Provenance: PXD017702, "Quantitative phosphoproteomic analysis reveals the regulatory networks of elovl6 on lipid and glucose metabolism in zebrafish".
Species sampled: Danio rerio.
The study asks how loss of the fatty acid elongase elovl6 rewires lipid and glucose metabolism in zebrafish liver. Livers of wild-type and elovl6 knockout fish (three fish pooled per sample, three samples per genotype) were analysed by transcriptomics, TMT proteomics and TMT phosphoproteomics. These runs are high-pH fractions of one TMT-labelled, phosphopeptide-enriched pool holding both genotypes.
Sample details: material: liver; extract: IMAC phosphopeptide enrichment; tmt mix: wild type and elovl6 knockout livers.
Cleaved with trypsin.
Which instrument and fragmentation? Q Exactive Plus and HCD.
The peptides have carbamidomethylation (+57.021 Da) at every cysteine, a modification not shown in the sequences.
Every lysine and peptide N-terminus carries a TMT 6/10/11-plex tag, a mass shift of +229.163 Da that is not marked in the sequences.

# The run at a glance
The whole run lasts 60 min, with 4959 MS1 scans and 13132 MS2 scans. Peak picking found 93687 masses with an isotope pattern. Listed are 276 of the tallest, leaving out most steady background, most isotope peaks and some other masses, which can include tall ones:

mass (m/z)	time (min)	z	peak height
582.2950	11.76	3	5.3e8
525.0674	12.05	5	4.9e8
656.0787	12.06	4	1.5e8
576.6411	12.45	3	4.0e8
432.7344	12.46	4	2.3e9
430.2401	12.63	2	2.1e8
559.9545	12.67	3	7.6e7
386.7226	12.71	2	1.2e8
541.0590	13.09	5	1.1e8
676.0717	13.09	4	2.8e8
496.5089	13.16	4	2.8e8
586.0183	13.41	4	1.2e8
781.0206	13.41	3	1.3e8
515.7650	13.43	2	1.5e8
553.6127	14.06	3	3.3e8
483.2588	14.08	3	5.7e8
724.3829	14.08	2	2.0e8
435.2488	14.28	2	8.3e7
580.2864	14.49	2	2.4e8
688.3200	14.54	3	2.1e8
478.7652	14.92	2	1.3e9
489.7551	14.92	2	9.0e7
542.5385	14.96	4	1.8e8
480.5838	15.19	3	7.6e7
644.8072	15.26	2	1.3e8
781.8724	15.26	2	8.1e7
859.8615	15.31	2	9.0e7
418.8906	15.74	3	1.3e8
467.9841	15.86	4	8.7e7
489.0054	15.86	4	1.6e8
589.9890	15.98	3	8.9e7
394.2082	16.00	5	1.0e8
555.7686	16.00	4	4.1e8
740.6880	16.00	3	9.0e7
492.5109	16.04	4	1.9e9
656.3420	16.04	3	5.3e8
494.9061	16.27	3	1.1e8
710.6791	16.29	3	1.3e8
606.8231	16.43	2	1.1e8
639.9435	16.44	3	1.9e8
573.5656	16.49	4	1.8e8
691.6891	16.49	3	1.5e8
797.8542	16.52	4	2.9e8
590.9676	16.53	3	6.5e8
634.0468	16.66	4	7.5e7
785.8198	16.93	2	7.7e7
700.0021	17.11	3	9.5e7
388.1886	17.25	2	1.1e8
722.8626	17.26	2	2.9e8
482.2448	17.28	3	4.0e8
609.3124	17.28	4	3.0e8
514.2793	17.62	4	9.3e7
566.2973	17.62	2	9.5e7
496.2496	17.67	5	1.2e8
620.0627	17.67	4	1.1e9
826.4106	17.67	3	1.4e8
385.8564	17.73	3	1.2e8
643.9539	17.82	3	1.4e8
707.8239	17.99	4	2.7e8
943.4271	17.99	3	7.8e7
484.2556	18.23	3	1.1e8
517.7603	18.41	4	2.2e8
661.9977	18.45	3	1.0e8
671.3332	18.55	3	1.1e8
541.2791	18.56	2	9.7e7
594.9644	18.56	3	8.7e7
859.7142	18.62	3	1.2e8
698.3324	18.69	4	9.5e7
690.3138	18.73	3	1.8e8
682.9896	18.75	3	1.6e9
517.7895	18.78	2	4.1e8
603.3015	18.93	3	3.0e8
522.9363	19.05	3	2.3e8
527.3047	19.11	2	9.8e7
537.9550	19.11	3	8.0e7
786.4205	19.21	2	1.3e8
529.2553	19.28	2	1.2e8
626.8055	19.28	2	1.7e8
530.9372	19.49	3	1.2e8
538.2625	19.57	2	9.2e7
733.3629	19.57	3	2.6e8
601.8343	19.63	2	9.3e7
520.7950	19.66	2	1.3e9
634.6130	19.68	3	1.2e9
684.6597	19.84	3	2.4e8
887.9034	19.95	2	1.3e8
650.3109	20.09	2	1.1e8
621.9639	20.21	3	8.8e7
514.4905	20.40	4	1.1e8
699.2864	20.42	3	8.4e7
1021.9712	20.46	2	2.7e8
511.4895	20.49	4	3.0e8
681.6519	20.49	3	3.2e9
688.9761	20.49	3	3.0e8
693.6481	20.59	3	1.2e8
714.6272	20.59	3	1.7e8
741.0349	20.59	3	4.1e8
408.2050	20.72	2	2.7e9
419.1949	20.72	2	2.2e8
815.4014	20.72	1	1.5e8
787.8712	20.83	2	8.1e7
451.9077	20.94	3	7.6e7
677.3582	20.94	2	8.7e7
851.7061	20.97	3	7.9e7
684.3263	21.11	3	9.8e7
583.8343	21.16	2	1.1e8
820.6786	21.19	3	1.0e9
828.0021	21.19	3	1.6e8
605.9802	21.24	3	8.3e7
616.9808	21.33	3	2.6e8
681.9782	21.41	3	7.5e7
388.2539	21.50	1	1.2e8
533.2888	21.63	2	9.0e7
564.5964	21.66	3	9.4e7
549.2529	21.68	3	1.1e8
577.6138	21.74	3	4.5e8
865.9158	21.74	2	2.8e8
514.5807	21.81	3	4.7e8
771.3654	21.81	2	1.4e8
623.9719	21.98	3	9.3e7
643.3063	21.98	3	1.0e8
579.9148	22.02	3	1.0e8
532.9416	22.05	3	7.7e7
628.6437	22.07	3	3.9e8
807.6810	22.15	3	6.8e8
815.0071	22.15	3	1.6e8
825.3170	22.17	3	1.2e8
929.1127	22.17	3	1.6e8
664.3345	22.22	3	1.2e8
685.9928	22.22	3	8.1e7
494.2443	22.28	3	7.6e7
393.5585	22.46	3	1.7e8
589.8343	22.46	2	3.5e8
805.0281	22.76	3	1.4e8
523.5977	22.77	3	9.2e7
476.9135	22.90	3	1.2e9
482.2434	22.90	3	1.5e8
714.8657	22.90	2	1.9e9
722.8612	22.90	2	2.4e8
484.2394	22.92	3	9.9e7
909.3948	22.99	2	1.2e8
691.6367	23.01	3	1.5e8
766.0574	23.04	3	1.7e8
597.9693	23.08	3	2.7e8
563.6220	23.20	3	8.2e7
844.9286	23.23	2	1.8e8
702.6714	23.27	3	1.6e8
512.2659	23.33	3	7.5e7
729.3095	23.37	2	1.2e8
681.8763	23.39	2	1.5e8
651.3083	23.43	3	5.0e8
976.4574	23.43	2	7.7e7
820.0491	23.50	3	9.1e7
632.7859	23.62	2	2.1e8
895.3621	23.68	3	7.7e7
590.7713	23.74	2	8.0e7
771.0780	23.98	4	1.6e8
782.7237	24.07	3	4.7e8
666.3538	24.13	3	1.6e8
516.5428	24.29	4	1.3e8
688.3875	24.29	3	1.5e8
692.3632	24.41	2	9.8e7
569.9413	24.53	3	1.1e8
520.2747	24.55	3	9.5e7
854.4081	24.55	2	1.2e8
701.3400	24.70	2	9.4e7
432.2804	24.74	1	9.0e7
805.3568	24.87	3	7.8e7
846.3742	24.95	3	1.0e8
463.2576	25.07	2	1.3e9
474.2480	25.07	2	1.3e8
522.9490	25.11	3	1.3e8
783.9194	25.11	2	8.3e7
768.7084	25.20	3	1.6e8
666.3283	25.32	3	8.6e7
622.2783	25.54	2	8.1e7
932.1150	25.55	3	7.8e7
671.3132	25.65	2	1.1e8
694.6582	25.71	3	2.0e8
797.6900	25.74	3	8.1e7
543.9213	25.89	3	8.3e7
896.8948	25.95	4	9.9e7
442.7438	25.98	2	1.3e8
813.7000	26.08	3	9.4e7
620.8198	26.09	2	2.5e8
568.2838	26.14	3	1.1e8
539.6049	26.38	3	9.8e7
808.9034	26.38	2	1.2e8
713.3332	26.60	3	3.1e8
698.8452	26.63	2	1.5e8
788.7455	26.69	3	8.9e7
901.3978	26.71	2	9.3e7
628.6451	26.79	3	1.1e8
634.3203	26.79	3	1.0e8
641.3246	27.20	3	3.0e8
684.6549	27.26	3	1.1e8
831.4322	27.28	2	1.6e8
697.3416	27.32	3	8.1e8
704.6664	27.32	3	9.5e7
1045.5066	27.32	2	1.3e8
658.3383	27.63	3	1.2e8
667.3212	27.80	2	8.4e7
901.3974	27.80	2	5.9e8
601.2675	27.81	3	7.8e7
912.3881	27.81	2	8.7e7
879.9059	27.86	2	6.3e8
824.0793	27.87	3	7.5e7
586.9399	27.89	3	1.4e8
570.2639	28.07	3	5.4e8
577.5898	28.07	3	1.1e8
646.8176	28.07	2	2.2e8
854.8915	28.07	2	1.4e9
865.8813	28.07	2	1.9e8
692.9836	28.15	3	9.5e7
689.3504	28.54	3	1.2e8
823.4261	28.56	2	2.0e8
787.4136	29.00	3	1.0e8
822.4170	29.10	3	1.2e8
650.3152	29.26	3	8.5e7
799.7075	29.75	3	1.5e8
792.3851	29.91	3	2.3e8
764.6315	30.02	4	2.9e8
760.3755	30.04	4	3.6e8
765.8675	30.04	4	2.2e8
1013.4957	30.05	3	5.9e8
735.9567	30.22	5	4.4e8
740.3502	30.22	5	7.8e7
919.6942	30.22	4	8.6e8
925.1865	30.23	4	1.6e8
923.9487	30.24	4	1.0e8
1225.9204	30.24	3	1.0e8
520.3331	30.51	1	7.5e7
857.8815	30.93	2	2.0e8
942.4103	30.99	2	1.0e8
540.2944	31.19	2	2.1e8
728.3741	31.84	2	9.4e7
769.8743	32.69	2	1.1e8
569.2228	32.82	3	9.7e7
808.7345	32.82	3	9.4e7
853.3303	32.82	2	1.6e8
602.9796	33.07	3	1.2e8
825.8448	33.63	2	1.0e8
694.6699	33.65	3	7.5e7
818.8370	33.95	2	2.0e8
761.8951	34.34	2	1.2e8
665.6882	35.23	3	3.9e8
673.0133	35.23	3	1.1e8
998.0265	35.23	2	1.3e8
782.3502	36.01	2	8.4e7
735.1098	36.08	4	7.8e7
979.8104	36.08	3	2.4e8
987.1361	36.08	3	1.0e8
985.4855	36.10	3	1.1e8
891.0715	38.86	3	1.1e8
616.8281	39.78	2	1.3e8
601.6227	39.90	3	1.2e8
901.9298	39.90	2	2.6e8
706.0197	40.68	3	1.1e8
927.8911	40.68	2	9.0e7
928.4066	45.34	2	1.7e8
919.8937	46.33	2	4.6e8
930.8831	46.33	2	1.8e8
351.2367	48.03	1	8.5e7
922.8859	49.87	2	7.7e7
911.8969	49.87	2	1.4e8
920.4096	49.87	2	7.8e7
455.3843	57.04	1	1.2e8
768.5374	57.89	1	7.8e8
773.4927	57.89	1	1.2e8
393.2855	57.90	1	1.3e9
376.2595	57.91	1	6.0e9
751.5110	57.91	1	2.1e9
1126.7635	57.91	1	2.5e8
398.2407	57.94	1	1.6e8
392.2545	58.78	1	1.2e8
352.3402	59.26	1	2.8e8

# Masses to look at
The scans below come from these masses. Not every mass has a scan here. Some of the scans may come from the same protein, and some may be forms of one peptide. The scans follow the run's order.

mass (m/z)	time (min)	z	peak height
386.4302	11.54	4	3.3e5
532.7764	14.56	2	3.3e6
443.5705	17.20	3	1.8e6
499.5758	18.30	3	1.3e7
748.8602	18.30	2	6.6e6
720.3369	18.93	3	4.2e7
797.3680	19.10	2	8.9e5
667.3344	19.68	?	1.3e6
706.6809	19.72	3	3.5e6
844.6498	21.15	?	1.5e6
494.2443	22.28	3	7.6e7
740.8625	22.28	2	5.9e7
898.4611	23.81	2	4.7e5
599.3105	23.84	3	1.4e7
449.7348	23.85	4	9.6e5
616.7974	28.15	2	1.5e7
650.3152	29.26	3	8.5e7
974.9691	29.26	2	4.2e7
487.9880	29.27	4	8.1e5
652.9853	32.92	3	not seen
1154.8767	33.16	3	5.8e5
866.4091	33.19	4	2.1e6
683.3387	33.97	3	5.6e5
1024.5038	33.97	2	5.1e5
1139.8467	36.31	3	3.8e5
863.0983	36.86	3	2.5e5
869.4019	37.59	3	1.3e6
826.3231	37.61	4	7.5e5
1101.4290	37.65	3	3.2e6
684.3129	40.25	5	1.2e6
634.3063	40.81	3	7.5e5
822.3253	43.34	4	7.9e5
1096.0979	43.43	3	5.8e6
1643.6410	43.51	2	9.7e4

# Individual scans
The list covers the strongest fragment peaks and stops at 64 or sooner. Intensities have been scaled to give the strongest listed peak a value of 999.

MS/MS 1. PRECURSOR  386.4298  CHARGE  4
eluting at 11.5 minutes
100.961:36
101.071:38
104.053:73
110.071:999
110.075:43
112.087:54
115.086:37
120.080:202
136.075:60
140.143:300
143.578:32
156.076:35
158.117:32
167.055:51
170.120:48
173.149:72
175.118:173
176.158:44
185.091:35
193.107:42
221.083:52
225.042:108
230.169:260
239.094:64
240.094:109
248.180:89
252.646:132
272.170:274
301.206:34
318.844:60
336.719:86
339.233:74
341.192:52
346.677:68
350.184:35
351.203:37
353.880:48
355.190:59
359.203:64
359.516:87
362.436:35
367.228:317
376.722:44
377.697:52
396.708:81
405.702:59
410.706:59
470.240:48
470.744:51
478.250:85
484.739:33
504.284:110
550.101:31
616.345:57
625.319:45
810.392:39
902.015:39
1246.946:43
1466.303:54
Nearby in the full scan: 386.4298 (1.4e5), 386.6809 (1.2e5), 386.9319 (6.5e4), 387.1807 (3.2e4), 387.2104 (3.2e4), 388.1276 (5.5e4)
Proposed sequence: HHMGQFHS(+79.97)PR
Probability correct: 0.99
Peak annotations:
imm. Q: 101.071
imm. M: 104.053
imm. H: 110.071
imm. R-17: 112.087
imm. F: 120.080
y(1): 175.118
whole tag: 230.169
b(2)^2: 252.646
y(2): 272.170
a(1): 339.233
y(3)-98: 341.192
b(4)^2: 346.677
b(1): 367.228
y(7)-98^2: 405.702
b(5)^2: 410.706
y(4)-98: 478.250
b(2): 504.284
y(5)-98: 625.319
y(7)-98: 810.392

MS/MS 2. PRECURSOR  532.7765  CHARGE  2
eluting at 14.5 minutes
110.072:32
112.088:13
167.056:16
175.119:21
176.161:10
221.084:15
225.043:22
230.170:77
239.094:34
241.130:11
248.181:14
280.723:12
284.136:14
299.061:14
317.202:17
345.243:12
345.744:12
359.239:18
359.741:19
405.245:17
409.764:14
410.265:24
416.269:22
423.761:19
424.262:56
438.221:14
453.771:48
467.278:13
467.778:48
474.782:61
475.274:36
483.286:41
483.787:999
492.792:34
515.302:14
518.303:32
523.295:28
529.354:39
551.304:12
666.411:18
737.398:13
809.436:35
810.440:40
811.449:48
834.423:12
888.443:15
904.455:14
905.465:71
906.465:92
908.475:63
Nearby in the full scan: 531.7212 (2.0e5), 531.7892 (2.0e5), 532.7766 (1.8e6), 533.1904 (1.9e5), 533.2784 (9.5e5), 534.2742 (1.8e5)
Proposed sequence: SVLHGS(+79.97)R
Probability correct: 0.55
Peak annotations:
imm. H: 110.072
imm. R-17: 112.088
y(1): 175.119
whole tag: 230.170
b(1): 317.202
b(2): 416.269
y(4)-98: 438.221
prec-98^2: 483.787
b(3): 529.354
y(5)-98: 551.304
b(4): 666.411

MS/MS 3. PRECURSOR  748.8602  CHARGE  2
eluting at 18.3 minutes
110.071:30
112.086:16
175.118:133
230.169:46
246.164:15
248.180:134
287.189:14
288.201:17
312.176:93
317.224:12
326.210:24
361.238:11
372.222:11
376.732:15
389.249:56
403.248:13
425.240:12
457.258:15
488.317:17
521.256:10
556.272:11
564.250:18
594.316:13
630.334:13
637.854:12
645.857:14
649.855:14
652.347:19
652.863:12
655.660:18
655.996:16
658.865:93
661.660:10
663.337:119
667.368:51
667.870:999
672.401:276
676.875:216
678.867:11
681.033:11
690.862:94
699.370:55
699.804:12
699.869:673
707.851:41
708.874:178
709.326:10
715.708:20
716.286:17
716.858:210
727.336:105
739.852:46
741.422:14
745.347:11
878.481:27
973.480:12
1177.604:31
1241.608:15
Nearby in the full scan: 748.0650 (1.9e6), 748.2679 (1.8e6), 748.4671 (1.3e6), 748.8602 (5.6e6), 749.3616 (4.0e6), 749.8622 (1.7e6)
Proposed sequence: GM(+15.99)SHS(+79.97)PSVTLR
Probability correct: 0.98
Peak annotations:
imm. H: 110.071
imm. R-17: 112.086
y(1): 175.118
whole tag: 230.169
b(1): 287.189
y(2): 288.201
y(3)-17: 372.222
y(3): 389.249
b(3)-64: 457.258
y(4): 488.317
b(3): 521.256
b(9)-98^2: 556.272
b(4)-64: 594.316
y(6): 672.401
prec-98^2: 699.869
prec-64^2: 716.858
b(5)-98: 727.336
prec-18^2: 739.852
y(7)-98: 741.422
y(8)-98: 878.481

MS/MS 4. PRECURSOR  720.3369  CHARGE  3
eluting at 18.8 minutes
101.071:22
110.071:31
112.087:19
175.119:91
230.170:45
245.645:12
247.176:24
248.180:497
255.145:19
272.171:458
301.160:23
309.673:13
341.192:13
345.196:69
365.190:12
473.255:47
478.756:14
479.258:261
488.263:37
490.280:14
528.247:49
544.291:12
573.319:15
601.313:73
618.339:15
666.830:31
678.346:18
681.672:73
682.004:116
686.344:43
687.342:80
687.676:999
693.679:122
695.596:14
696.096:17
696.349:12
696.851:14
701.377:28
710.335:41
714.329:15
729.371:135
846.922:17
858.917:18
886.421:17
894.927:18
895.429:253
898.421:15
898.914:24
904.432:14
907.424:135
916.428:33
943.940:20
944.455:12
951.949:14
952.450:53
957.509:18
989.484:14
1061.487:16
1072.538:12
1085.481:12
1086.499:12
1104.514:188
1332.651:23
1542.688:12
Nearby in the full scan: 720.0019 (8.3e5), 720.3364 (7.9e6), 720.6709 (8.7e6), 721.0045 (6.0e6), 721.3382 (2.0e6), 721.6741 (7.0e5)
Proposed sequence: unassigned

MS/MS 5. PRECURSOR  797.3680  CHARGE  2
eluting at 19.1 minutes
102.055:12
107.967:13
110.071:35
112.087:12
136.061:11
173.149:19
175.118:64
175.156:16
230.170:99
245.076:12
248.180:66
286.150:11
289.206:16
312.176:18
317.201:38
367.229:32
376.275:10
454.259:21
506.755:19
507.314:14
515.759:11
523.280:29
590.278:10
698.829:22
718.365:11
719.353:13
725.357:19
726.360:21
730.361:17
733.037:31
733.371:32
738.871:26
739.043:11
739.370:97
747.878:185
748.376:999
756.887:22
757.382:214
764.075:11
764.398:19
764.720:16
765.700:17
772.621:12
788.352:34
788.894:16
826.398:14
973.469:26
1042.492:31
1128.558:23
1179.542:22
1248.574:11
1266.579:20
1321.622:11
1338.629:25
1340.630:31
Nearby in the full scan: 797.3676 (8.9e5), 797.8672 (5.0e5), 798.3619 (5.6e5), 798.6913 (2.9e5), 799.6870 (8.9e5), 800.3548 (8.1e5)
Proposed sequence: SHS(+79.97)FTSATYQR
Probability correct: 0.90
Peak annotations:
imm. H: 110.071
imm. R-17: 112.087
y(1): 175.118
whole tag: 230.170
y(2)-17: 286.150
a(1): 289.206
b(1): 317.201
b(2): 454.259
b(8)-98^2: 515.759
b(3)-98: 523.280
y(10)-98^2: 590.278
y(6): 725.357
prec-98^2: 748.376
prec-18^2: 788.352
y(7): 826.398
y(8): 973.469
y(9)-98: 1042.492
y(10)-98: 1179.542
b(10)-98: 1321.622

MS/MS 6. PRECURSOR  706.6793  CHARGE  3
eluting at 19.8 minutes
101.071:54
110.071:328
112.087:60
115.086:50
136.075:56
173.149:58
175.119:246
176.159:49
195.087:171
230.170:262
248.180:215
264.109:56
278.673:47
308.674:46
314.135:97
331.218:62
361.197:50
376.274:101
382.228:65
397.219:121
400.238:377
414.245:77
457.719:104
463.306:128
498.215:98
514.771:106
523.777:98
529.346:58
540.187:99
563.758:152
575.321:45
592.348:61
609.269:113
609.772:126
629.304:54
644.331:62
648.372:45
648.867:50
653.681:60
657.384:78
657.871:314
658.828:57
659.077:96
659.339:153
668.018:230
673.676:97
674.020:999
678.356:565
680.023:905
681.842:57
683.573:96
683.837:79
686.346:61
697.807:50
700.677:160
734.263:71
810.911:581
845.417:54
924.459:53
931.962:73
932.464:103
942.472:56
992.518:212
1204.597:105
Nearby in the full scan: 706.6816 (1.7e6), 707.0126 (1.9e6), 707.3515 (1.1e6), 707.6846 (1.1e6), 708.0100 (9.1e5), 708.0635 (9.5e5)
Proposed sequence: TS(+79.97)PYRPDGQSQESK
Probability correct: 0.99
Peak annotations:
imm. Q: 101.071
imm. R-17: 112.087
imm. Y: 136.075
whole tag: 230.170
b(1): 331.218
y(1): 376.274
b(2)-98: 400.238
b(5)^2: 457.719
y(2): 463.306
b(2): 498.215
b(7)-98^2: 514.771
b(7)^2: 563.758
y(3)-17: 575.321
y(3): 592.348
PYRPD internal: 629.304
prec-98^3: 674.020
prec-18^3: 700.677
y(12)^2: 810.911
y(13)-98^2: 845.417
y(7): 992.518
y(9): 1204.597

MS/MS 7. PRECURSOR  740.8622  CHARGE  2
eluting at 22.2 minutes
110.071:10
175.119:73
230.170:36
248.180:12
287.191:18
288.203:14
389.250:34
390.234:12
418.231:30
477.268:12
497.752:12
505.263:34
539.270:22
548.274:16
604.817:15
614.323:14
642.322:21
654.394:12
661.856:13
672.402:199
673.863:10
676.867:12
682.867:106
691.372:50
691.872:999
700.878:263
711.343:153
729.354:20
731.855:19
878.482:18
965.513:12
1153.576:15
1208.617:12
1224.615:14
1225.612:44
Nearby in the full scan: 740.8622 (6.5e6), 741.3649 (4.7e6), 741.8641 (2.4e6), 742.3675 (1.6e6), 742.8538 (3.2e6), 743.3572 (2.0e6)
Compared with scan 3, the neutral mass is about 16.00 Da lighter. The peaks in common include scan 3's b(1), y(1), y(2), y(3) and y(6). Shifted by that mass: scan 3's b(3) to 505.263.
Proposed sequence: GMSHS(+79.97)PSVTLR
Probability correct: 0.95
Peak annotations:
imm. H: 110.071
y(1): 175.119
whole tag: 230.170
b(1): 287.191
y(2): 288.203
y(3): 389.250
a(2): 390.234
b(2): 418.231
a(3): 477.268
b(8)-98^2: 497.752
b(3): 505.263
b(9)-98^2: 548.274
b(10)-98^2: 604.817
a(4): 614.323
b(4): 642.322
y(6)-18: 654.394
y(6): 672.402
prec-98^2: 691.872
b(5)-98: 711.343
prec-18^2: 731.855
y(8)-98: 878.482
y(9)-98: 965.513
b(10)-98: 1208.617

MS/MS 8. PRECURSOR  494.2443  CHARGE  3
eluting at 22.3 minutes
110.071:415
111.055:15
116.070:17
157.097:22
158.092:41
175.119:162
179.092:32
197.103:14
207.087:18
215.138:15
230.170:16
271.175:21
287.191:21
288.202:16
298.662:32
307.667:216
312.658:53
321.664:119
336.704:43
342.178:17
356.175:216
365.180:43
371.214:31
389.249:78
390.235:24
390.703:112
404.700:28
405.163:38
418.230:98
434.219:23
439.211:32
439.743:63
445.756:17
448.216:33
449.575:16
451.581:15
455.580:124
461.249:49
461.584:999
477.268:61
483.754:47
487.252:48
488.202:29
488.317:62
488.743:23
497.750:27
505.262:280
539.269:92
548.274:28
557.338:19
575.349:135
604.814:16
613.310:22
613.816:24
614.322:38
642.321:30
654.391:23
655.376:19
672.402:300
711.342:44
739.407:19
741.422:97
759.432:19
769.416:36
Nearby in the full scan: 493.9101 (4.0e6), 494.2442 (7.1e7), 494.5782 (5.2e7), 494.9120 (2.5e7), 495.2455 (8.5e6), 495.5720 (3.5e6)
Same neutral mass as scan 7, in a different charge state and at about the same time. The peaks in common include that scan's b(1), b(2), b(3), b(4), y(1), y(2), y(3) and y(6).
Proposed sequence: GMSHS(+79.97)PSVTLR
Probability correct: 0.99
Peak annotations:
imm. H: 110.071
y(1)-17: 158.092
y(1): 175.119
TL internal: 215.138
whole tag: 230.170
y(2)-17: 271.175
b(1): 287.191
y(2): 288.202
b(4)-18^2: 312.658
b(4)^2: 321.664
y(6)^2: 336.704
b(5)-98^2: 356.175
y(7)-98^2: 371.214
y(3): 389.249
a(2): 390.235
b(6)-98^2: 404.700
b(5)^2: 405.163
b(2): 418.230
y(8)-98^2: 439.743
b(7)-98^2: 448.216
prec-98^3: 461.584
a(3): 477.268
b(3)-18: 487.252
b(7)-18^2: 488.202
y(4): 488.317
b(8)-98^2: 497.750
b(3): 505.262
b(9)-98^2: 548.274
y(5)-18: 557.338
y(5): 575.349
b(10)-98^2: 604.814
a(4): 614.322
b(4): 642.321
y(6)-18: 654.391
y(6)-17: 655.376
y(6): 672.402
b(5)-98: 711.342
y(7)-98: 741.422

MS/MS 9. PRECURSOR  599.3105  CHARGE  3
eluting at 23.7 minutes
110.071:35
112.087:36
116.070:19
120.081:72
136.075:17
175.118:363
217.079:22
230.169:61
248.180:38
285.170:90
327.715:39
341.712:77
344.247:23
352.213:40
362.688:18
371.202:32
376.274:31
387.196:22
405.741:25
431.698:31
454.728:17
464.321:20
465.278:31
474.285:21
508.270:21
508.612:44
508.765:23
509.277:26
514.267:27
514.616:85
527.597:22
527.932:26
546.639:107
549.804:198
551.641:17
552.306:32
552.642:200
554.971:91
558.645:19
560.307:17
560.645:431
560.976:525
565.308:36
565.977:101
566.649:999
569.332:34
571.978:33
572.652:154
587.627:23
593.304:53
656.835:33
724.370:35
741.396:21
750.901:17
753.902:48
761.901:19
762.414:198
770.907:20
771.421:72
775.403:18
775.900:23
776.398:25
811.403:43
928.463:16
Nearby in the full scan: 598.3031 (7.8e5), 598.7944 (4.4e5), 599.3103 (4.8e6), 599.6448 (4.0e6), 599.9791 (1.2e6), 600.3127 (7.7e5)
Proposed sequence: RNS(+79.97)IAGFPTRPDR
Probability correct: 0.99
Peak annotations:
imm. R-17: 112.087
imm. F: 120.081
y(1): 175.118
whole tag: 230.169
b(3)-98^2: 285.170
b(4)-98^2: 341.712
y(6)-17^2: 362.688
y(6)^2: 371.202
y(3): 387.196
b(6)-98^2: 405.741
b(6)^2: 454.728
y(9)^2: 508.765
y(10)^2: 565.308
prec-98^3: 566.649
b(3)-98: 569.332
prec-18^3: 593.304
y(12)-98^2: 656.835
y(6)-17: 724.370
y(6): 741.396
b(12)-98^2: 762.414
b(12)^2: 811.403
y(8)-17: 928.463

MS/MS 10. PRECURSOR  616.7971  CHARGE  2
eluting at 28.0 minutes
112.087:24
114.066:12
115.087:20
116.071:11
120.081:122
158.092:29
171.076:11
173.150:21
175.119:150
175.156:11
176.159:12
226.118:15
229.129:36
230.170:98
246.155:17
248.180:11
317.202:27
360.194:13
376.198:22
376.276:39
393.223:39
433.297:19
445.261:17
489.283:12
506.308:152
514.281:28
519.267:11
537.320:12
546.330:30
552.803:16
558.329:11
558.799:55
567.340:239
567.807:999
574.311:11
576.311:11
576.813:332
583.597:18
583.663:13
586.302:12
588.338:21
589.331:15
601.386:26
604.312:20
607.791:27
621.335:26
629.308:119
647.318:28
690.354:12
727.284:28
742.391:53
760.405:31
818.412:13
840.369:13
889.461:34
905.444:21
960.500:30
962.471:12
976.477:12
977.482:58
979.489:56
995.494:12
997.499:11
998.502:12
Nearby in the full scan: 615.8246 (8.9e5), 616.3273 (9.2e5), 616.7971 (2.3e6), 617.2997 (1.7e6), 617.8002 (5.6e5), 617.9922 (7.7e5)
Proposed sequence: SQS(+79.97)DIFAR
Probability correct: 0.99
Peak annotations:
imm. R-17: 112.087
imm. F: 120.081
y(1)-17: 158.092
y(1): 175.119
y(2)-17: 229.129
whole tag: 230.170
y(2): 246.155
b(1): 317.202
y(3)-17: 376.198
y(3): 393.223
b(2): 445.261
y(4)-17: 489.283
y(4): 506.308
b(3)-98: 514.281
prec-98^2: 567.807
y(5)-17: 604.312
prec-18^2: 607.791
y(5): 621.335
b(4)-98: 629.308
y(6)-98: 690.354
b(4): 727.284
b(5)-98: 742.391
y(7)-98: 818.412
b(5): 840.369
b(6)-98: 889.461
b(7)-98: 960.500

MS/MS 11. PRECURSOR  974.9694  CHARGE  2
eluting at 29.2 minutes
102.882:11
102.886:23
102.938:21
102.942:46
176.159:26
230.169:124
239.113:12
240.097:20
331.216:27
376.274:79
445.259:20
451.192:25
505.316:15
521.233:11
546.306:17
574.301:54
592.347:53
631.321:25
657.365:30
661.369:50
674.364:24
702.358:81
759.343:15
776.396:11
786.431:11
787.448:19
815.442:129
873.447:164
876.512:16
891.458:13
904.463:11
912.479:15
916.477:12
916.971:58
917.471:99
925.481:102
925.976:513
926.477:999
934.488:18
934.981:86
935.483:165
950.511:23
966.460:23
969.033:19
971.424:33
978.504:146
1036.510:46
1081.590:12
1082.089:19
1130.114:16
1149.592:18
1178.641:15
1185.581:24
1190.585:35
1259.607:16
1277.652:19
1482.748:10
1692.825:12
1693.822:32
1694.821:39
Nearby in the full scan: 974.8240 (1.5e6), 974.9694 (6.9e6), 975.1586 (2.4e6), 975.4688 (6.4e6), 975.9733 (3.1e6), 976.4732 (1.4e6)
Proposed sequence: TNEGALYPDS(+79.97)SEK
Probability correct: 0.98
Peak annotations:
whole tag: 230.169
b(1): 331.216
y(1): 376.274
b(2): 445.259
y(2): 505.316
a(3): 546.306
b(3): 574.301
y(3): 592.347
b(4): 631.321
y(4)-98: 661.369
a(5): 674.364
b(5): 702.358
y(4): 759.343
y(5)-98: 776.396
a(6): 787.448
b(6): 815.442
y(6)-98: 873.447
prec-98^2: 925.976
prec-98^2 M+1: 926.477
a(7): 950.511
prec-17^2: 966.460
y(6): 971.424
b(7): 978.504
y(7)-98: 1036.510
y(8)-98: 1149.592
b(9): 1190.585
b(10)-98: 1259.607
y(10)-98: 1277.652

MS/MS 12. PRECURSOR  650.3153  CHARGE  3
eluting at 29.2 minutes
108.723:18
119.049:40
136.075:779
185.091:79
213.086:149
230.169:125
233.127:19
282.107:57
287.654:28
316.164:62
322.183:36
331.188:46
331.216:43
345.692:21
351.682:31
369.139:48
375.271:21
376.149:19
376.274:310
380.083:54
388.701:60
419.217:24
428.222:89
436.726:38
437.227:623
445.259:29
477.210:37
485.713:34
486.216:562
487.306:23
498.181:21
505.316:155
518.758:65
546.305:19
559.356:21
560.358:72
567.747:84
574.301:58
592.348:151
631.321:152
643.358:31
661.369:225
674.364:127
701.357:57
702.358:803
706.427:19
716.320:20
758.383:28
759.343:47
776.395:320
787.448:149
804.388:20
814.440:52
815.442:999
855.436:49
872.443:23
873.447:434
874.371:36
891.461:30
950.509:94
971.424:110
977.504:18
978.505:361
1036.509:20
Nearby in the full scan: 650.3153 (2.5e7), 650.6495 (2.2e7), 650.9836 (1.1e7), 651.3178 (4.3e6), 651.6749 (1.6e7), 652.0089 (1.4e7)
Same neutral mass as scan 11, in a different charge state and at about the same time. Shared peaks include scan 11's b(5), b(6), b(7), y(1), y(2), y(3), y(4) and y(6).
Proposed sequence: TNEGALYPDS(+79.97)SEK
Probability correct: 0.95
Peak annotations:
imm. Y: 136.075
PD-28 internal: 185.091
PD internal: 213.086
whole tag: 230.169
y(4)-98^2: 331.188
b(1): 331.216
YPD internal: 376.149
y(1): 376.274
PDS(+79.97) internal: 380.083
y(5)-98^2: 388.701
y(6)-98^2: 437.227
b(2): 445.259
y(6)-18^2: 477.210
y(6)^2: 486.216
y(2)-18: 487.306
y(2): 505.316
y(7)-98^2: 518.758
a(3): 546.305
y(7)^2: 567.747
b(3): 574.301
y(3): 592.348
b(4): 631.321
y(4)-98: 661.369
a(5): 674.364
b(5): 702.358
y(4): 759.343
y(5)-98: 776.395
a(6): 787.448
b(6): 815.442
y(6)-98: 873.447
y(5): 874.371
a(7): 950.509
y(6): 971.424
b(7): 978.505
y(7)-98: 1036.509

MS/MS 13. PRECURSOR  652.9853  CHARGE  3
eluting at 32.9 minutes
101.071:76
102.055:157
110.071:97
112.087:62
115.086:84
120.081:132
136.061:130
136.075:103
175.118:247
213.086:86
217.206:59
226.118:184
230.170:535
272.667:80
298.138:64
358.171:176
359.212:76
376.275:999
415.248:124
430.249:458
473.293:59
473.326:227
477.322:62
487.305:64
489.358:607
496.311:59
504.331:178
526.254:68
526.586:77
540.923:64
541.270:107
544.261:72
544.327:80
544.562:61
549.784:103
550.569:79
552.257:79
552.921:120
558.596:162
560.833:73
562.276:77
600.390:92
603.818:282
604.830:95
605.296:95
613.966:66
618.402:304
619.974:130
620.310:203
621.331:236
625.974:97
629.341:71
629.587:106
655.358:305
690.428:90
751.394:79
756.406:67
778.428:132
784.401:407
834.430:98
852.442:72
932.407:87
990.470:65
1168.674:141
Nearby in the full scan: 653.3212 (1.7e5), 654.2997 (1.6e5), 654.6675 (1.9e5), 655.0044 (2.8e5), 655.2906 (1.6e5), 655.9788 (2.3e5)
Proposed sequence: EAPQELS(+79.97)DCELK
Probability correct: 0.99
Peak annotations:
imm. Q: 101.071
imm. E: 102.055
whole tag: 230.170
b(1): 359.212
y(1): 376.275
b(2): 430.249
y(2): 489.358
y(3)-18: 600.390
y(3): 618.402
b(4): 655.358
a(5): 756.406
y(4): 778.428
b(5): 784.401

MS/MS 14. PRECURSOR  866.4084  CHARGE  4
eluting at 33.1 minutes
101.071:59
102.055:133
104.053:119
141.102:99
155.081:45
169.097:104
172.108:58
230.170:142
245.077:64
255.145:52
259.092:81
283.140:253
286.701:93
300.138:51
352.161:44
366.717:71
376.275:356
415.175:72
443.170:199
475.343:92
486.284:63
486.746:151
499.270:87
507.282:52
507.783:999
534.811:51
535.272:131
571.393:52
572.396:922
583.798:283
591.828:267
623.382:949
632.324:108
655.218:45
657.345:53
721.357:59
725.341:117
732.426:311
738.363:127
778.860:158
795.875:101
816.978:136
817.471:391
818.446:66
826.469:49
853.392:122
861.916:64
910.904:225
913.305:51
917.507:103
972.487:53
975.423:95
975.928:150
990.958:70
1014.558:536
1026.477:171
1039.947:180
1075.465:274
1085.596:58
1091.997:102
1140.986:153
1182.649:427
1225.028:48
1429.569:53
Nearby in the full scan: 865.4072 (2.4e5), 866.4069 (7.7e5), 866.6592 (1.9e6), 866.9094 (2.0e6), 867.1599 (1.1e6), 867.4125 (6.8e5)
Proposed sequence: GPRT(+79.97)PPGPPPPDDDDEEAMPAPGQCPVK
Probability correct: 0.99
Peak annotations:
imm. Q: 101.071
imm. E: 102.055
imm. M: 104.053
PA-28 internal: 141.102
PG internal: 155.081
PA internal: 169.097
whole tag: 230.170
DE internal: 245.077
EE internal: 259.092
PGQ internal: 283.140
y(3)^2: 286.701
AMP internal: 300.138
y(4)^2: 366.717
y(1): 376.275
PGQC internal: 443.170
y(2): 475.343
b(8)-98^2: 486.284
b(7)^2: 486.746
y(7)-17^2: 499.270
y(7)^2: 507.783
b(9)-98^2: 534.811
b(8)^2: 535.272
y(3): 572.396
b(9)^2: 583.798
y(9)^2: 591.828
b(4)-98: 623.382
b(10)^2: 632.324
PPDDDD internal: 655.218
y(10)^2: 657.345
b(4): 721.357
y(4): 732.426
b(12)^2: 738.363
b(13)^2: 795.875
b(14)^2: 853.392
b(15)^2: 910.904
y(6): 917.507
b(7): 972.487
b(16)^2: 975.423
b(16)^2 M+1: 975.928
b(17)-98^2: 990.958
y(7): 1014.558
b(18)-98^2: 1026.477
b(17)^2: 1039.947
b(18)^2: 1075.465
y(8): 1085.596
b(19)-98^2: 1091.997
b(19)^2: 1140.986
y(9): 1182.649
b(21)^2: 1225.028

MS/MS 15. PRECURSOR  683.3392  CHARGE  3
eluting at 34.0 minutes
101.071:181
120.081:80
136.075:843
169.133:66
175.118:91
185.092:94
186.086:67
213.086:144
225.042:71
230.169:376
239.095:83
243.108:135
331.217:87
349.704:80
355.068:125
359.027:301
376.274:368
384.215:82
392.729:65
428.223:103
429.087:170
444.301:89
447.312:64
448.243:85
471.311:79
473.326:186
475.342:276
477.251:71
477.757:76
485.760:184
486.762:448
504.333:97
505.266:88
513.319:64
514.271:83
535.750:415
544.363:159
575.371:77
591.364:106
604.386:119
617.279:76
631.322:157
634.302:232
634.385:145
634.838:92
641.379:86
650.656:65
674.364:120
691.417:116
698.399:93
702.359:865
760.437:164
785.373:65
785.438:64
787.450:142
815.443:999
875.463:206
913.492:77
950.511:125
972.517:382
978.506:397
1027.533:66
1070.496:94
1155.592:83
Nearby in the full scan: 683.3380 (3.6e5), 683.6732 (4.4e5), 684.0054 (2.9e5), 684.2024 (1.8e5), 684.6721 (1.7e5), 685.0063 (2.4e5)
Compared with scan 11, the neutral mass is about 99.07 Da heavier. Shared peaks include scan 11's b(1), b(4), b(5), b(6) and b(7). Moved by the same mass: scan 11's y(1) to 475.342 (y(2) here), y(2) to 604.386 (y(3) here), y(3) to 691.417 (y(4) here), y(6) to 1070.496 (y(7) here).
Proposed sequence: TNEGALYPDS(+79.97)SEKV
Probability correct: 0.85
Other contenders: TNEGALYPDSS(+79.97)EKV (0.10)
Peak annotations for the first candidate:
imm. Y: 136.075
PD-28 internal: 185.092
PD internal: 213.086
whole tag: 230.169
b(1): 331.217
y(2): 475.342
y(7)-98^2: 486.762
y(7)^2: 535.750
y(3): 604.386
y(8)^2: 617.279
b(4): 631.322
a(5): 674.364
y(4): 691.417
b(5): 702.359
y(5)-98: 760.437
a(6): 787.450
b(6): 815.443
y(6)-98: 875.463
a(7): 950.511
y(7)-98: 972.517
b(7): 978.506
y(7): 1070.496

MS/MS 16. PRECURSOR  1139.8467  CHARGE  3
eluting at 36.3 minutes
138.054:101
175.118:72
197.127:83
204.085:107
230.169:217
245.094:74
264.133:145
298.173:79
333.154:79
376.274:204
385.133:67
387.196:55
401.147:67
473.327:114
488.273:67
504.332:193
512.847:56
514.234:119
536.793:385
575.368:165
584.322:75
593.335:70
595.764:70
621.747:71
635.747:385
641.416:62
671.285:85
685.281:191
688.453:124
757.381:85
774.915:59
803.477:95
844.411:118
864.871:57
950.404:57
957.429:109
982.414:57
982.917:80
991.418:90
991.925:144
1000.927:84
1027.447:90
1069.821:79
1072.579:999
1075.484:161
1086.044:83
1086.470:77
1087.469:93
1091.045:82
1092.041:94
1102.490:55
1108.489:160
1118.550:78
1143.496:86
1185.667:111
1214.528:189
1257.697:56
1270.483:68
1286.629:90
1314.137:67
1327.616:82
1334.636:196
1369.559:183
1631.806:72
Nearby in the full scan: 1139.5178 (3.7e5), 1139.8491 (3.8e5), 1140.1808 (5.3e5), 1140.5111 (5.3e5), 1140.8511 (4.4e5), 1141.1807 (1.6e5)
Proposed sequence: M(+15.99)VGDEEDEGALS(+79.97)DSEGNTALPGDDLAQK
Probability correct: 0.40
Other contenders: M(+15.99)VGDEEDEGALSDS(+79.97)EGNTALPGDDLAQK (0.35); M(+15.99)VGDEEDEGALSDSEGNT(+79.97)ALPGDDLAQK (0.10)
Peak annotations for the first candidate:
whole tag: 230.169
y(1): 376.274
PGDD internal: 385.133
y(2): 504.332
y(8)^2: 536.793
y(3): 575.368
b(4)-64: 584.322
y(9)^2: 593.335
y(4): 688.453
y(5): 803.477
b(7)-64: 957.429
y(8): 1072.579
b(8)-64: 1086.470
b(8)-64 M+1: 1087.469
b(9)-64: 1143.496
y(9): 1185.667
b(10)-64: 1214.528
b(11)-64: 1327.616

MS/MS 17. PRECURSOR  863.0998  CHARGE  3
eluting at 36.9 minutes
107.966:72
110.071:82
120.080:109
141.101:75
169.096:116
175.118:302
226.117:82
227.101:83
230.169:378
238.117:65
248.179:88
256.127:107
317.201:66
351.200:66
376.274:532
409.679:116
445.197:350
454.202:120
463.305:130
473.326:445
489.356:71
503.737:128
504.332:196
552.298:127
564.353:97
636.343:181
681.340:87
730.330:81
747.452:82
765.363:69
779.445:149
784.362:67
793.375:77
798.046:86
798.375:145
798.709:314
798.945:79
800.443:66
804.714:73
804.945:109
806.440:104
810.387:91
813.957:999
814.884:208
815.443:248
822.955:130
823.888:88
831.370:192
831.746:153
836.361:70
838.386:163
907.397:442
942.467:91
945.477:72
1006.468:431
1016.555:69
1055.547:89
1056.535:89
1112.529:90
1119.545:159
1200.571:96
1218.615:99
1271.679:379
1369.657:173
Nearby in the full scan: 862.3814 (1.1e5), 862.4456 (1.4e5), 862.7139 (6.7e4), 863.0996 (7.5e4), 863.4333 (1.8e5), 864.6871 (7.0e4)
Proposed sequence: M(+15.99)ADDGTAVIVPASPAS(+79.97)PHTGVLR
Probability correct: 0.85
Other contenders: M(+15.99)ADDGTAVIVPAS(+79.97)PASPHTGVLR (0.05)
Peak annotations for the first candidate:
imm. H: 110.071
y(1): 175.118
whole tag: 230.169
PAS-18 internal: 238.117
PAS internal: 256.127
y(11)-98^2: 552.298
y(13)-98^2: 636.343
y(7): 779.445
b(6): 836.361
b(7): 907.397
b(8)-64: 942.467
b(8): 1006.468
y(10)-98: 1016.555
b(9)-64: 1055.547
b(9): 1119.545
b(10): 1218.615
y(13)-98: 1271.679
y(13): 1369.657

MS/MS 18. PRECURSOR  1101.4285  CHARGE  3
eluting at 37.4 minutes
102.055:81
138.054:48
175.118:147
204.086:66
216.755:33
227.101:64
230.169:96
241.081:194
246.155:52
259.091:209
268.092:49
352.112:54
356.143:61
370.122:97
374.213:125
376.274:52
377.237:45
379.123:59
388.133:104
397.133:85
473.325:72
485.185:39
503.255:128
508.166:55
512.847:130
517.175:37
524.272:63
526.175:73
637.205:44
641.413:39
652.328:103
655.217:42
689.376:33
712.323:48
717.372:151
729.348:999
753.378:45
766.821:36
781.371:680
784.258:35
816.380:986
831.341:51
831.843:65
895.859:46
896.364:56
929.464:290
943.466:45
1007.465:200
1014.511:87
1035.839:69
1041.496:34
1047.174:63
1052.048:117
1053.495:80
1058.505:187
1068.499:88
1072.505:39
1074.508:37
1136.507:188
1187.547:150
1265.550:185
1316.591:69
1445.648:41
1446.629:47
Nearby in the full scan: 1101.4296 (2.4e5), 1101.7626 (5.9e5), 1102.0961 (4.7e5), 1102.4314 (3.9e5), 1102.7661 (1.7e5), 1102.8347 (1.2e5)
Proposed sequence: FM(+15.99)QEPEEES(+79.97)S(+79.97)EEEEEELSPEEQAR
Probability correct: 0.99
Peak annotations:
imm. E: 102.055
y(1): 175.118
EP internal: 227.101
whole tag: 230.169
EE-18 internal: 241.081
y(2): 246.155
EE internal: 259.091
EPE internal: 356.143
EEE-18 internal: 370.122
y(3): 374.213
b(1): 377.237
EEE internal: 388.133
EPEE internal: 485.185
y(4): 503.255
EEEE internal: 517.175
b(2): 524.272
b(3): 652.328
y(6)-17: 712.323
b(4)-64: 717.372
y(6): 729.348
a(4): 753.378
b(4): 781.371
y(7): 816.380
y(8): 929.464
b(6)-64: 943.466
b(6): 1007.465
y(9): 1058.505
b(7)-64: 1072.505
b(7): 1136.507
y(10): 1187.547
b(8): 1265.550
y(11): 1316.591

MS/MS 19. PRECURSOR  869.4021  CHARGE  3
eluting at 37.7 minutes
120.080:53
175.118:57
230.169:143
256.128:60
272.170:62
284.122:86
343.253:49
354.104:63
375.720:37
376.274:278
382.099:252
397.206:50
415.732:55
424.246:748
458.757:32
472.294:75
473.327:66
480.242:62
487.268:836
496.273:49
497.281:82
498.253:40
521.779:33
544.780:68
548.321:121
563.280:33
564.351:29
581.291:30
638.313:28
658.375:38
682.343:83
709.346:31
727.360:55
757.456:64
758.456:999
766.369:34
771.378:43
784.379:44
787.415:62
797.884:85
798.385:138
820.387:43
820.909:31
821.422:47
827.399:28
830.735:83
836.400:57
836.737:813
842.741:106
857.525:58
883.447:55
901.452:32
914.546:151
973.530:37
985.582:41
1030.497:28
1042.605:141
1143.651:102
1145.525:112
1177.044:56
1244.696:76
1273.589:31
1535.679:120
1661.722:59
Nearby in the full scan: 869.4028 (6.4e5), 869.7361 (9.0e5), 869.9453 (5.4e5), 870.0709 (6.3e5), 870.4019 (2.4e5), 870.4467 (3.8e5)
Proposed sequence: LEWENEDQFN(+0.98)GS(+79.97)PPRPQPR
Probability correct: 0.90
Peak annotations:
imm. F: 120.080
y(1): 175.118
whole tag: 230.169
y(2): 272.170
b(1): 343.253
y(6)^2: 375.720
y(7)-17^2: 415.732
y(7)^2: 424.246
y(8)-98^2: 458.757
b(2): 472.294
y(9)-98^2: 487.268
y(4): 497.281
y(10)-98^2: 544.780
b(3): 658.375
y(12)-98^2: 682.343
b(4): 787.415
prec-98^3: 836.737
b(5)-18: 883.447
b(5): 901.452
y(9)-98: 973.530
b(6): 1030.497
b(7): 1145.525
b(8): 1273.589
b(10): 1535.679
b(12)-98: 1661.722

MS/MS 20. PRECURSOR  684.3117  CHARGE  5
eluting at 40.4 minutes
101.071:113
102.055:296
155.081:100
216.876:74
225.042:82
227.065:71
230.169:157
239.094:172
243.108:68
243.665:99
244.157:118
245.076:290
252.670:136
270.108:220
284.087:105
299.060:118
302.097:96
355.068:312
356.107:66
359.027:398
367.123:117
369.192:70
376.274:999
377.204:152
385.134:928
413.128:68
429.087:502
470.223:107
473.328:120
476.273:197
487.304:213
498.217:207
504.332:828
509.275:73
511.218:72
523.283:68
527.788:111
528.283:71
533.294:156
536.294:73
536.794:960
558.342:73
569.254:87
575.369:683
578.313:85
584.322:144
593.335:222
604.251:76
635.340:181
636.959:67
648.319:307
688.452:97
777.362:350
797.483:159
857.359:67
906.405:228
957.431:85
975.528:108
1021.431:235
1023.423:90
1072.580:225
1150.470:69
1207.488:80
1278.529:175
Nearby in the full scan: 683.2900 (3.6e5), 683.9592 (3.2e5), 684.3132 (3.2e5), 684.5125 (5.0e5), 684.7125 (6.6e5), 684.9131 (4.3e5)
Proposed sequence: M(+15.99)VGDEEDEGALS(+79.97)DSEGNTALPGDDLAQK
Probability correct: 0.45
Other contenders: M(+15.99)VGDEEDEGALSDS(+79.97)EGNTALPGDDLAQK (0.40); M(+15.99)VGDEEDEGALSDSEGNT(+79.97)ALPGDDLAQK (0.15)
Peak annotations for the first candidate:
imm. Q: 101.071
imm. E: 102.055
PG internal: 155.081
DE-18 internal: 227.065
whole tag: 230.169
y(2)-17^2: 244.157
DE internal: 245.076
y(2)^2: 252.670
PGD internal: 270.108
GDE-18 internal: 284.087
GDE internal: 302.097
y(1): 376.274
b(1): 377.204
PGDD internal: 385.134
b(2): 476.273
y(2)-17: 487.304
PGDDL internal: 498.217
y(2): 504.332
y(8)-18^2: 527.788
y(8)-17^2: 528.283
b(3): 533.294
y(8)^2: 536.794
y(3)-17: 558.342
PGDDLA internal: 569.254
y(3): 575.369
b(4)-64: 584.322
y(9)^2: 593.335
b(4): 648.319
y(4): 688.452
b(5): 777.362
b(6): 906.405
b(7)-64: 957.431
y(7): 975.528
b(7): 1021.431
y(8): 1072.580
b(8): 1150.470
b(9): 1207.488
b(10): 1278.529

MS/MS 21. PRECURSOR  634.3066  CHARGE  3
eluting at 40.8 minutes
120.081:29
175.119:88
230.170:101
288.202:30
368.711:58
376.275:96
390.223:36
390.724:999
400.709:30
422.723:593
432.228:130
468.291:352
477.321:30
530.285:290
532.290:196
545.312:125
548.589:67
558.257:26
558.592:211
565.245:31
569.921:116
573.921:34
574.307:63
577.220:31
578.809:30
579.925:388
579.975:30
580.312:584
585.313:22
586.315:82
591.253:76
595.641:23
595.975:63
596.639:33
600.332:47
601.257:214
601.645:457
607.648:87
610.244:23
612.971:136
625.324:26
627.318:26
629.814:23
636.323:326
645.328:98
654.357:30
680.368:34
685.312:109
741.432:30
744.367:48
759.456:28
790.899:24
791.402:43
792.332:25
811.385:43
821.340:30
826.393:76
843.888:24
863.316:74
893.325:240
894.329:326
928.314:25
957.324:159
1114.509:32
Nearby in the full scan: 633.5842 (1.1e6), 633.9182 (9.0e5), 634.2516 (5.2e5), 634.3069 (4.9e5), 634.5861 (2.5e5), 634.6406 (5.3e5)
Proposed sequence: unidentified

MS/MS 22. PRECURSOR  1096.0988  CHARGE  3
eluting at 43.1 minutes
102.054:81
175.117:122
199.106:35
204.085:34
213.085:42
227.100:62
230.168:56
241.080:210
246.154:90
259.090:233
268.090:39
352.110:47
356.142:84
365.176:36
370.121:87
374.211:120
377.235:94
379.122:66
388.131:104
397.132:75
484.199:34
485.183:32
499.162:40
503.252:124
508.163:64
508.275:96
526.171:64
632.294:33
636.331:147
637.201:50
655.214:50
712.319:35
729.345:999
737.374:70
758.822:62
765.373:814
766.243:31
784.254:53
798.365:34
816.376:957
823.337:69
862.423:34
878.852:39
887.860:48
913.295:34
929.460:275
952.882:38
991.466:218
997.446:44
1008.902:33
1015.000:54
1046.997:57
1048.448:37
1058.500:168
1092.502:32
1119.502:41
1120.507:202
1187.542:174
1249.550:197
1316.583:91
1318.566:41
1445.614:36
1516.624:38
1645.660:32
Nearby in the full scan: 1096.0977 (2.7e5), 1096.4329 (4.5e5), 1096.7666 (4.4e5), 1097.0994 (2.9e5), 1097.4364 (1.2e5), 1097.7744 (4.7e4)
Against scan 18, this peptide measures about 15.99 Da lighter. The peaks in common include that scan's y(3), y(4), y(6), y(7), y(8), y(9), y(10) and y(11). Shifted by that mass: that scan's b(2) to 508.275, b(3) to 636.331, b(4) to 765.373, b(6) to 991.466, b(7) to 1120.507.
Proposed sequence: FMQEPEEES(+79.97)S(+79.97)EEEEEELSPEEQAR
Probability correct: 0.99
Peak annotations:
imm. E: 102.054
y(1): 175.117
EP-28 internal: 199.106
EP internal: 227.100
whole tag: 230.168
EE-18 internal: 241.080
y(2): 246.154
EE internal: 259.090
EPE internal: 356.142
y(6)^2: 365.176
EEE-18 internal: 370.121
y(3): 374.211
b(1): 377.235
EEE internal: 388.131
QEPE internal: 484.199
EPEE internal: 485.183
y(4): 503.252
b(2): 508.275
y(5): 632.294
b(3): 636.331
y(6)-17: 712.319
y(6): 729.345
a(4): 737.374
b(4): 765.373
y(7)-18: 798.365
y(7): 816.376
b(5): 862.423
y(8): 929.460
b(6): 991.466
y(9): 1058.500
b(7): 1120.507
y(10): 1187.542
b(8): 1249.550
y(11): 1316.583
b(9)-98: 1318.566
y(12): 1445.614

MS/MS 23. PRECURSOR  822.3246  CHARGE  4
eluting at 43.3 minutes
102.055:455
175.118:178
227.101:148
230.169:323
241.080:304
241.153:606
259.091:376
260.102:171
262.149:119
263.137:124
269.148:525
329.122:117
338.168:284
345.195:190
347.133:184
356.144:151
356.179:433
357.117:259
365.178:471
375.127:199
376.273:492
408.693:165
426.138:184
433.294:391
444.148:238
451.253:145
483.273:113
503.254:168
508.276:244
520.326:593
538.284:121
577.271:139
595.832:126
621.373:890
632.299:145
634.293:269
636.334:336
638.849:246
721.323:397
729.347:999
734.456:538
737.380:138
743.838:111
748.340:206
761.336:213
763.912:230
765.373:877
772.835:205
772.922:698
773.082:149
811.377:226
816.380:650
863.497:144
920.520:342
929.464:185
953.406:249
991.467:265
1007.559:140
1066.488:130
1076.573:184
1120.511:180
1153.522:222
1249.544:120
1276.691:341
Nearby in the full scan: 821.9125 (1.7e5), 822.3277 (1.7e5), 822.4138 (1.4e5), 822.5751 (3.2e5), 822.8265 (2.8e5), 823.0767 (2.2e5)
Same neutral mass as scan 22, in a different charge state and at about the same time. Recurring here: scan 22's b(8), y(1), y(4), y(5), y(6), y(6)^2, y(7) and y(8).
Proposed sequence: FMQEPEEES(+79.97)S(+79.97)EEEEEELSPEEQAR
Probability correct: 0.99
Peak annotations:
imm. E: 102.055
y(1): 175.118
whole tag: 230.169
EPE internal: 356.144
y(6)^2: 365.178
y(7)^2: 408.693
y(4): 503.254
b(2): 508.276
y(5): 632.299
b(3): 636.334
y(6): 729.347
a(4): 737.380
b(4): 765.373
y(7): 816.380
y(8): 929.464
b(6): 991.467
b(7): 1120.511
b(8): 1249.544

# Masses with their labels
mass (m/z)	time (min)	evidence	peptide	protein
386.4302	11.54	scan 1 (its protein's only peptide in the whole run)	HHMGQFHS(+79.97)PR	si:dkey-73n10.1 (rests on one peptide)
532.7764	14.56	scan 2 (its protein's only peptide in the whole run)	SVLHGS(+79.97)R (uncertain)	sema6ba, if the peptide is right (rests on one peptide)
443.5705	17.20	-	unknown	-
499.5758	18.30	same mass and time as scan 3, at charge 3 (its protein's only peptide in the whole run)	GM(+15.99)SHS(+79.97)PSVTLR	prox1a (rests on one peptide)
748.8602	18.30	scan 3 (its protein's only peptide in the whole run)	GM(+15.99)SHS(+79.97)PSVTLR	prox1a (rests on one peptide)
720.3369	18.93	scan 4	unknown	-
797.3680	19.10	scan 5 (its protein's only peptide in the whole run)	SHS(+79.97)FTSATYQR	mymx (rests on one peptide)
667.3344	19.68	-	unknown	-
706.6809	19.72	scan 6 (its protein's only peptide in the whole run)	TS(+79.97)PYRPDGQSQESK	cep63 (rests on one peptide)
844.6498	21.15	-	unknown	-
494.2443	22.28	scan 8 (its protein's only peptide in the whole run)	GMSHS(+79.97)PSVTLR	prox1a (rests on one peptide)
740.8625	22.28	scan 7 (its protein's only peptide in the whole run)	GMSHS(+79.97)PSVTLR	prox1a (rests on one peptide)
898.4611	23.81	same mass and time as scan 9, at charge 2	RNS(+79.97)IAGFPTRPDR	tesk2
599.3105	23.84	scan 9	RNS(+79.97)IAGFPTRPDR	tesk2
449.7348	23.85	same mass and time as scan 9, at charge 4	RNS(+79.97)IAGFPTRPDR	tesk2
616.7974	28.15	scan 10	SQS(+79.97)DIFAR	tesk2
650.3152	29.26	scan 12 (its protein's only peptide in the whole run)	TNEGALYPDS(+79.97)SEK	ferroxidase (Q7ZU12) (rests on one peptide)
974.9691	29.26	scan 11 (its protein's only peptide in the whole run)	TNEGALYPDS(+79.97)SEK	ferroxidase (Q7ZU12) (rests on one peptide)
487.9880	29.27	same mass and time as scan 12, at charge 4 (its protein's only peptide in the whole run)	TNEGALYPDS(+79.97)SEK	ferroxidase (Q7ZU12) (rests on one peptide)
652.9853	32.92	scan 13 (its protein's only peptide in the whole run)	EAPQELS(+79.97)DCELK	si:dkey-56m19.5 (rests on one peptide)
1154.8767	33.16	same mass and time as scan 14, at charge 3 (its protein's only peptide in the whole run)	GPRT(+79.97)PPGPPPPDDDDEEAMPAPGQCPVK	virma (rests on one peptide)
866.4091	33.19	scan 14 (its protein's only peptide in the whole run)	GPRT(+79.97)PPGPPPPDDDDEEAMPAPGQCPVK	virma (rests on one peptide)
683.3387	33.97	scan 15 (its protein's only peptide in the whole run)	TNEGALYPDS(+79.97)SEKV (site uncertain)	ferroxidase (Q7ZU12) (rests on one peptide)
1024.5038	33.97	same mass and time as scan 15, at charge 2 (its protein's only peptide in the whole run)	TNEGALYPDS(+79.97)SEKV (site uncertain)	ferroxidase (Q7ZU12) (rests on one peptide)
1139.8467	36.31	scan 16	M(+15.99)VGDEEDEGALS(+79.97)DSEGNTALPGDDLAQK (site uncertain)	ppp1r2
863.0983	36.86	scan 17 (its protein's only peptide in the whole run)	M(+15.99)ADDGTAVIVPASPAS(+79.97)PHTGVLR (site uncertain)	glis2b (rests on one peptide)
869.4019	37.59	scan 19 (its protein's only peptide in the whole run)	LEWENEDQFN(+0.98)GS(+79.97)PPRPQPR	virma (rests on one peptide)
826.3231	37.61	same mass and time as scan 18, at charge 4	FM(+15.99)QEPEEES(+79.97)S(+79.97)EEEEEELSPEEQAR	ppp1r2
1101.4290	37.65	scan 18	FM(+15.99)QEPEEES(+79.97)S(+79.97)EEEEEELSPEEQAR	ppp1r2
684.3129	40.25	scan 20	M(+15.99)VGDEEDEGALS(+79.97)DSEGNTALPGDDLAQK (site uncertain)	ppp1r2
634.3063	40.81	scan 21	unknown	-
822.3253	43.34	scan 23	FMQEPEEES(+79.97)S(+79.97)EEEEEELSPEEQAR	ppp1r2
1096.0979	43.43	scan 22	FMQEPEEES(+79.97)S(+79.97)EEEEEELSPEEQAR	ppp1r2
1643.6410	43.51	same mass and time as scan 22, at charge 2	FMQEPEEES(+79.97)S(+79.97)EEEEEELSPEEQAR	ppp1r2

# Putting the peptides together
- Scans 9 and 10: 2 peptides of dual-specificity kinase (tesk2, A2VCY1). These scans cover residues 6-18 and 376-383 of its 634 residues.
- Scans 11, 12 and 15: 2 peptides of ferroxidase (cp, Q7ZU12). These scans cover residues 132-145 of its 1087 residues.
- Scans 14 and 19: 2 peptides of Protein virilizer homolog isoform X1 (virma, A0A8M2B4B7). These scans cover residues 159-205 of its 1850 residues.
- Scans 16, 18, 20, 22 and 23: 2 peptides of Protein phosphatase 1, regulatory (inhibitor) subunit 2 (ppp1r2, Q6P0J0). These scans cover residues 79-106 and 119-142 of its 204 residues.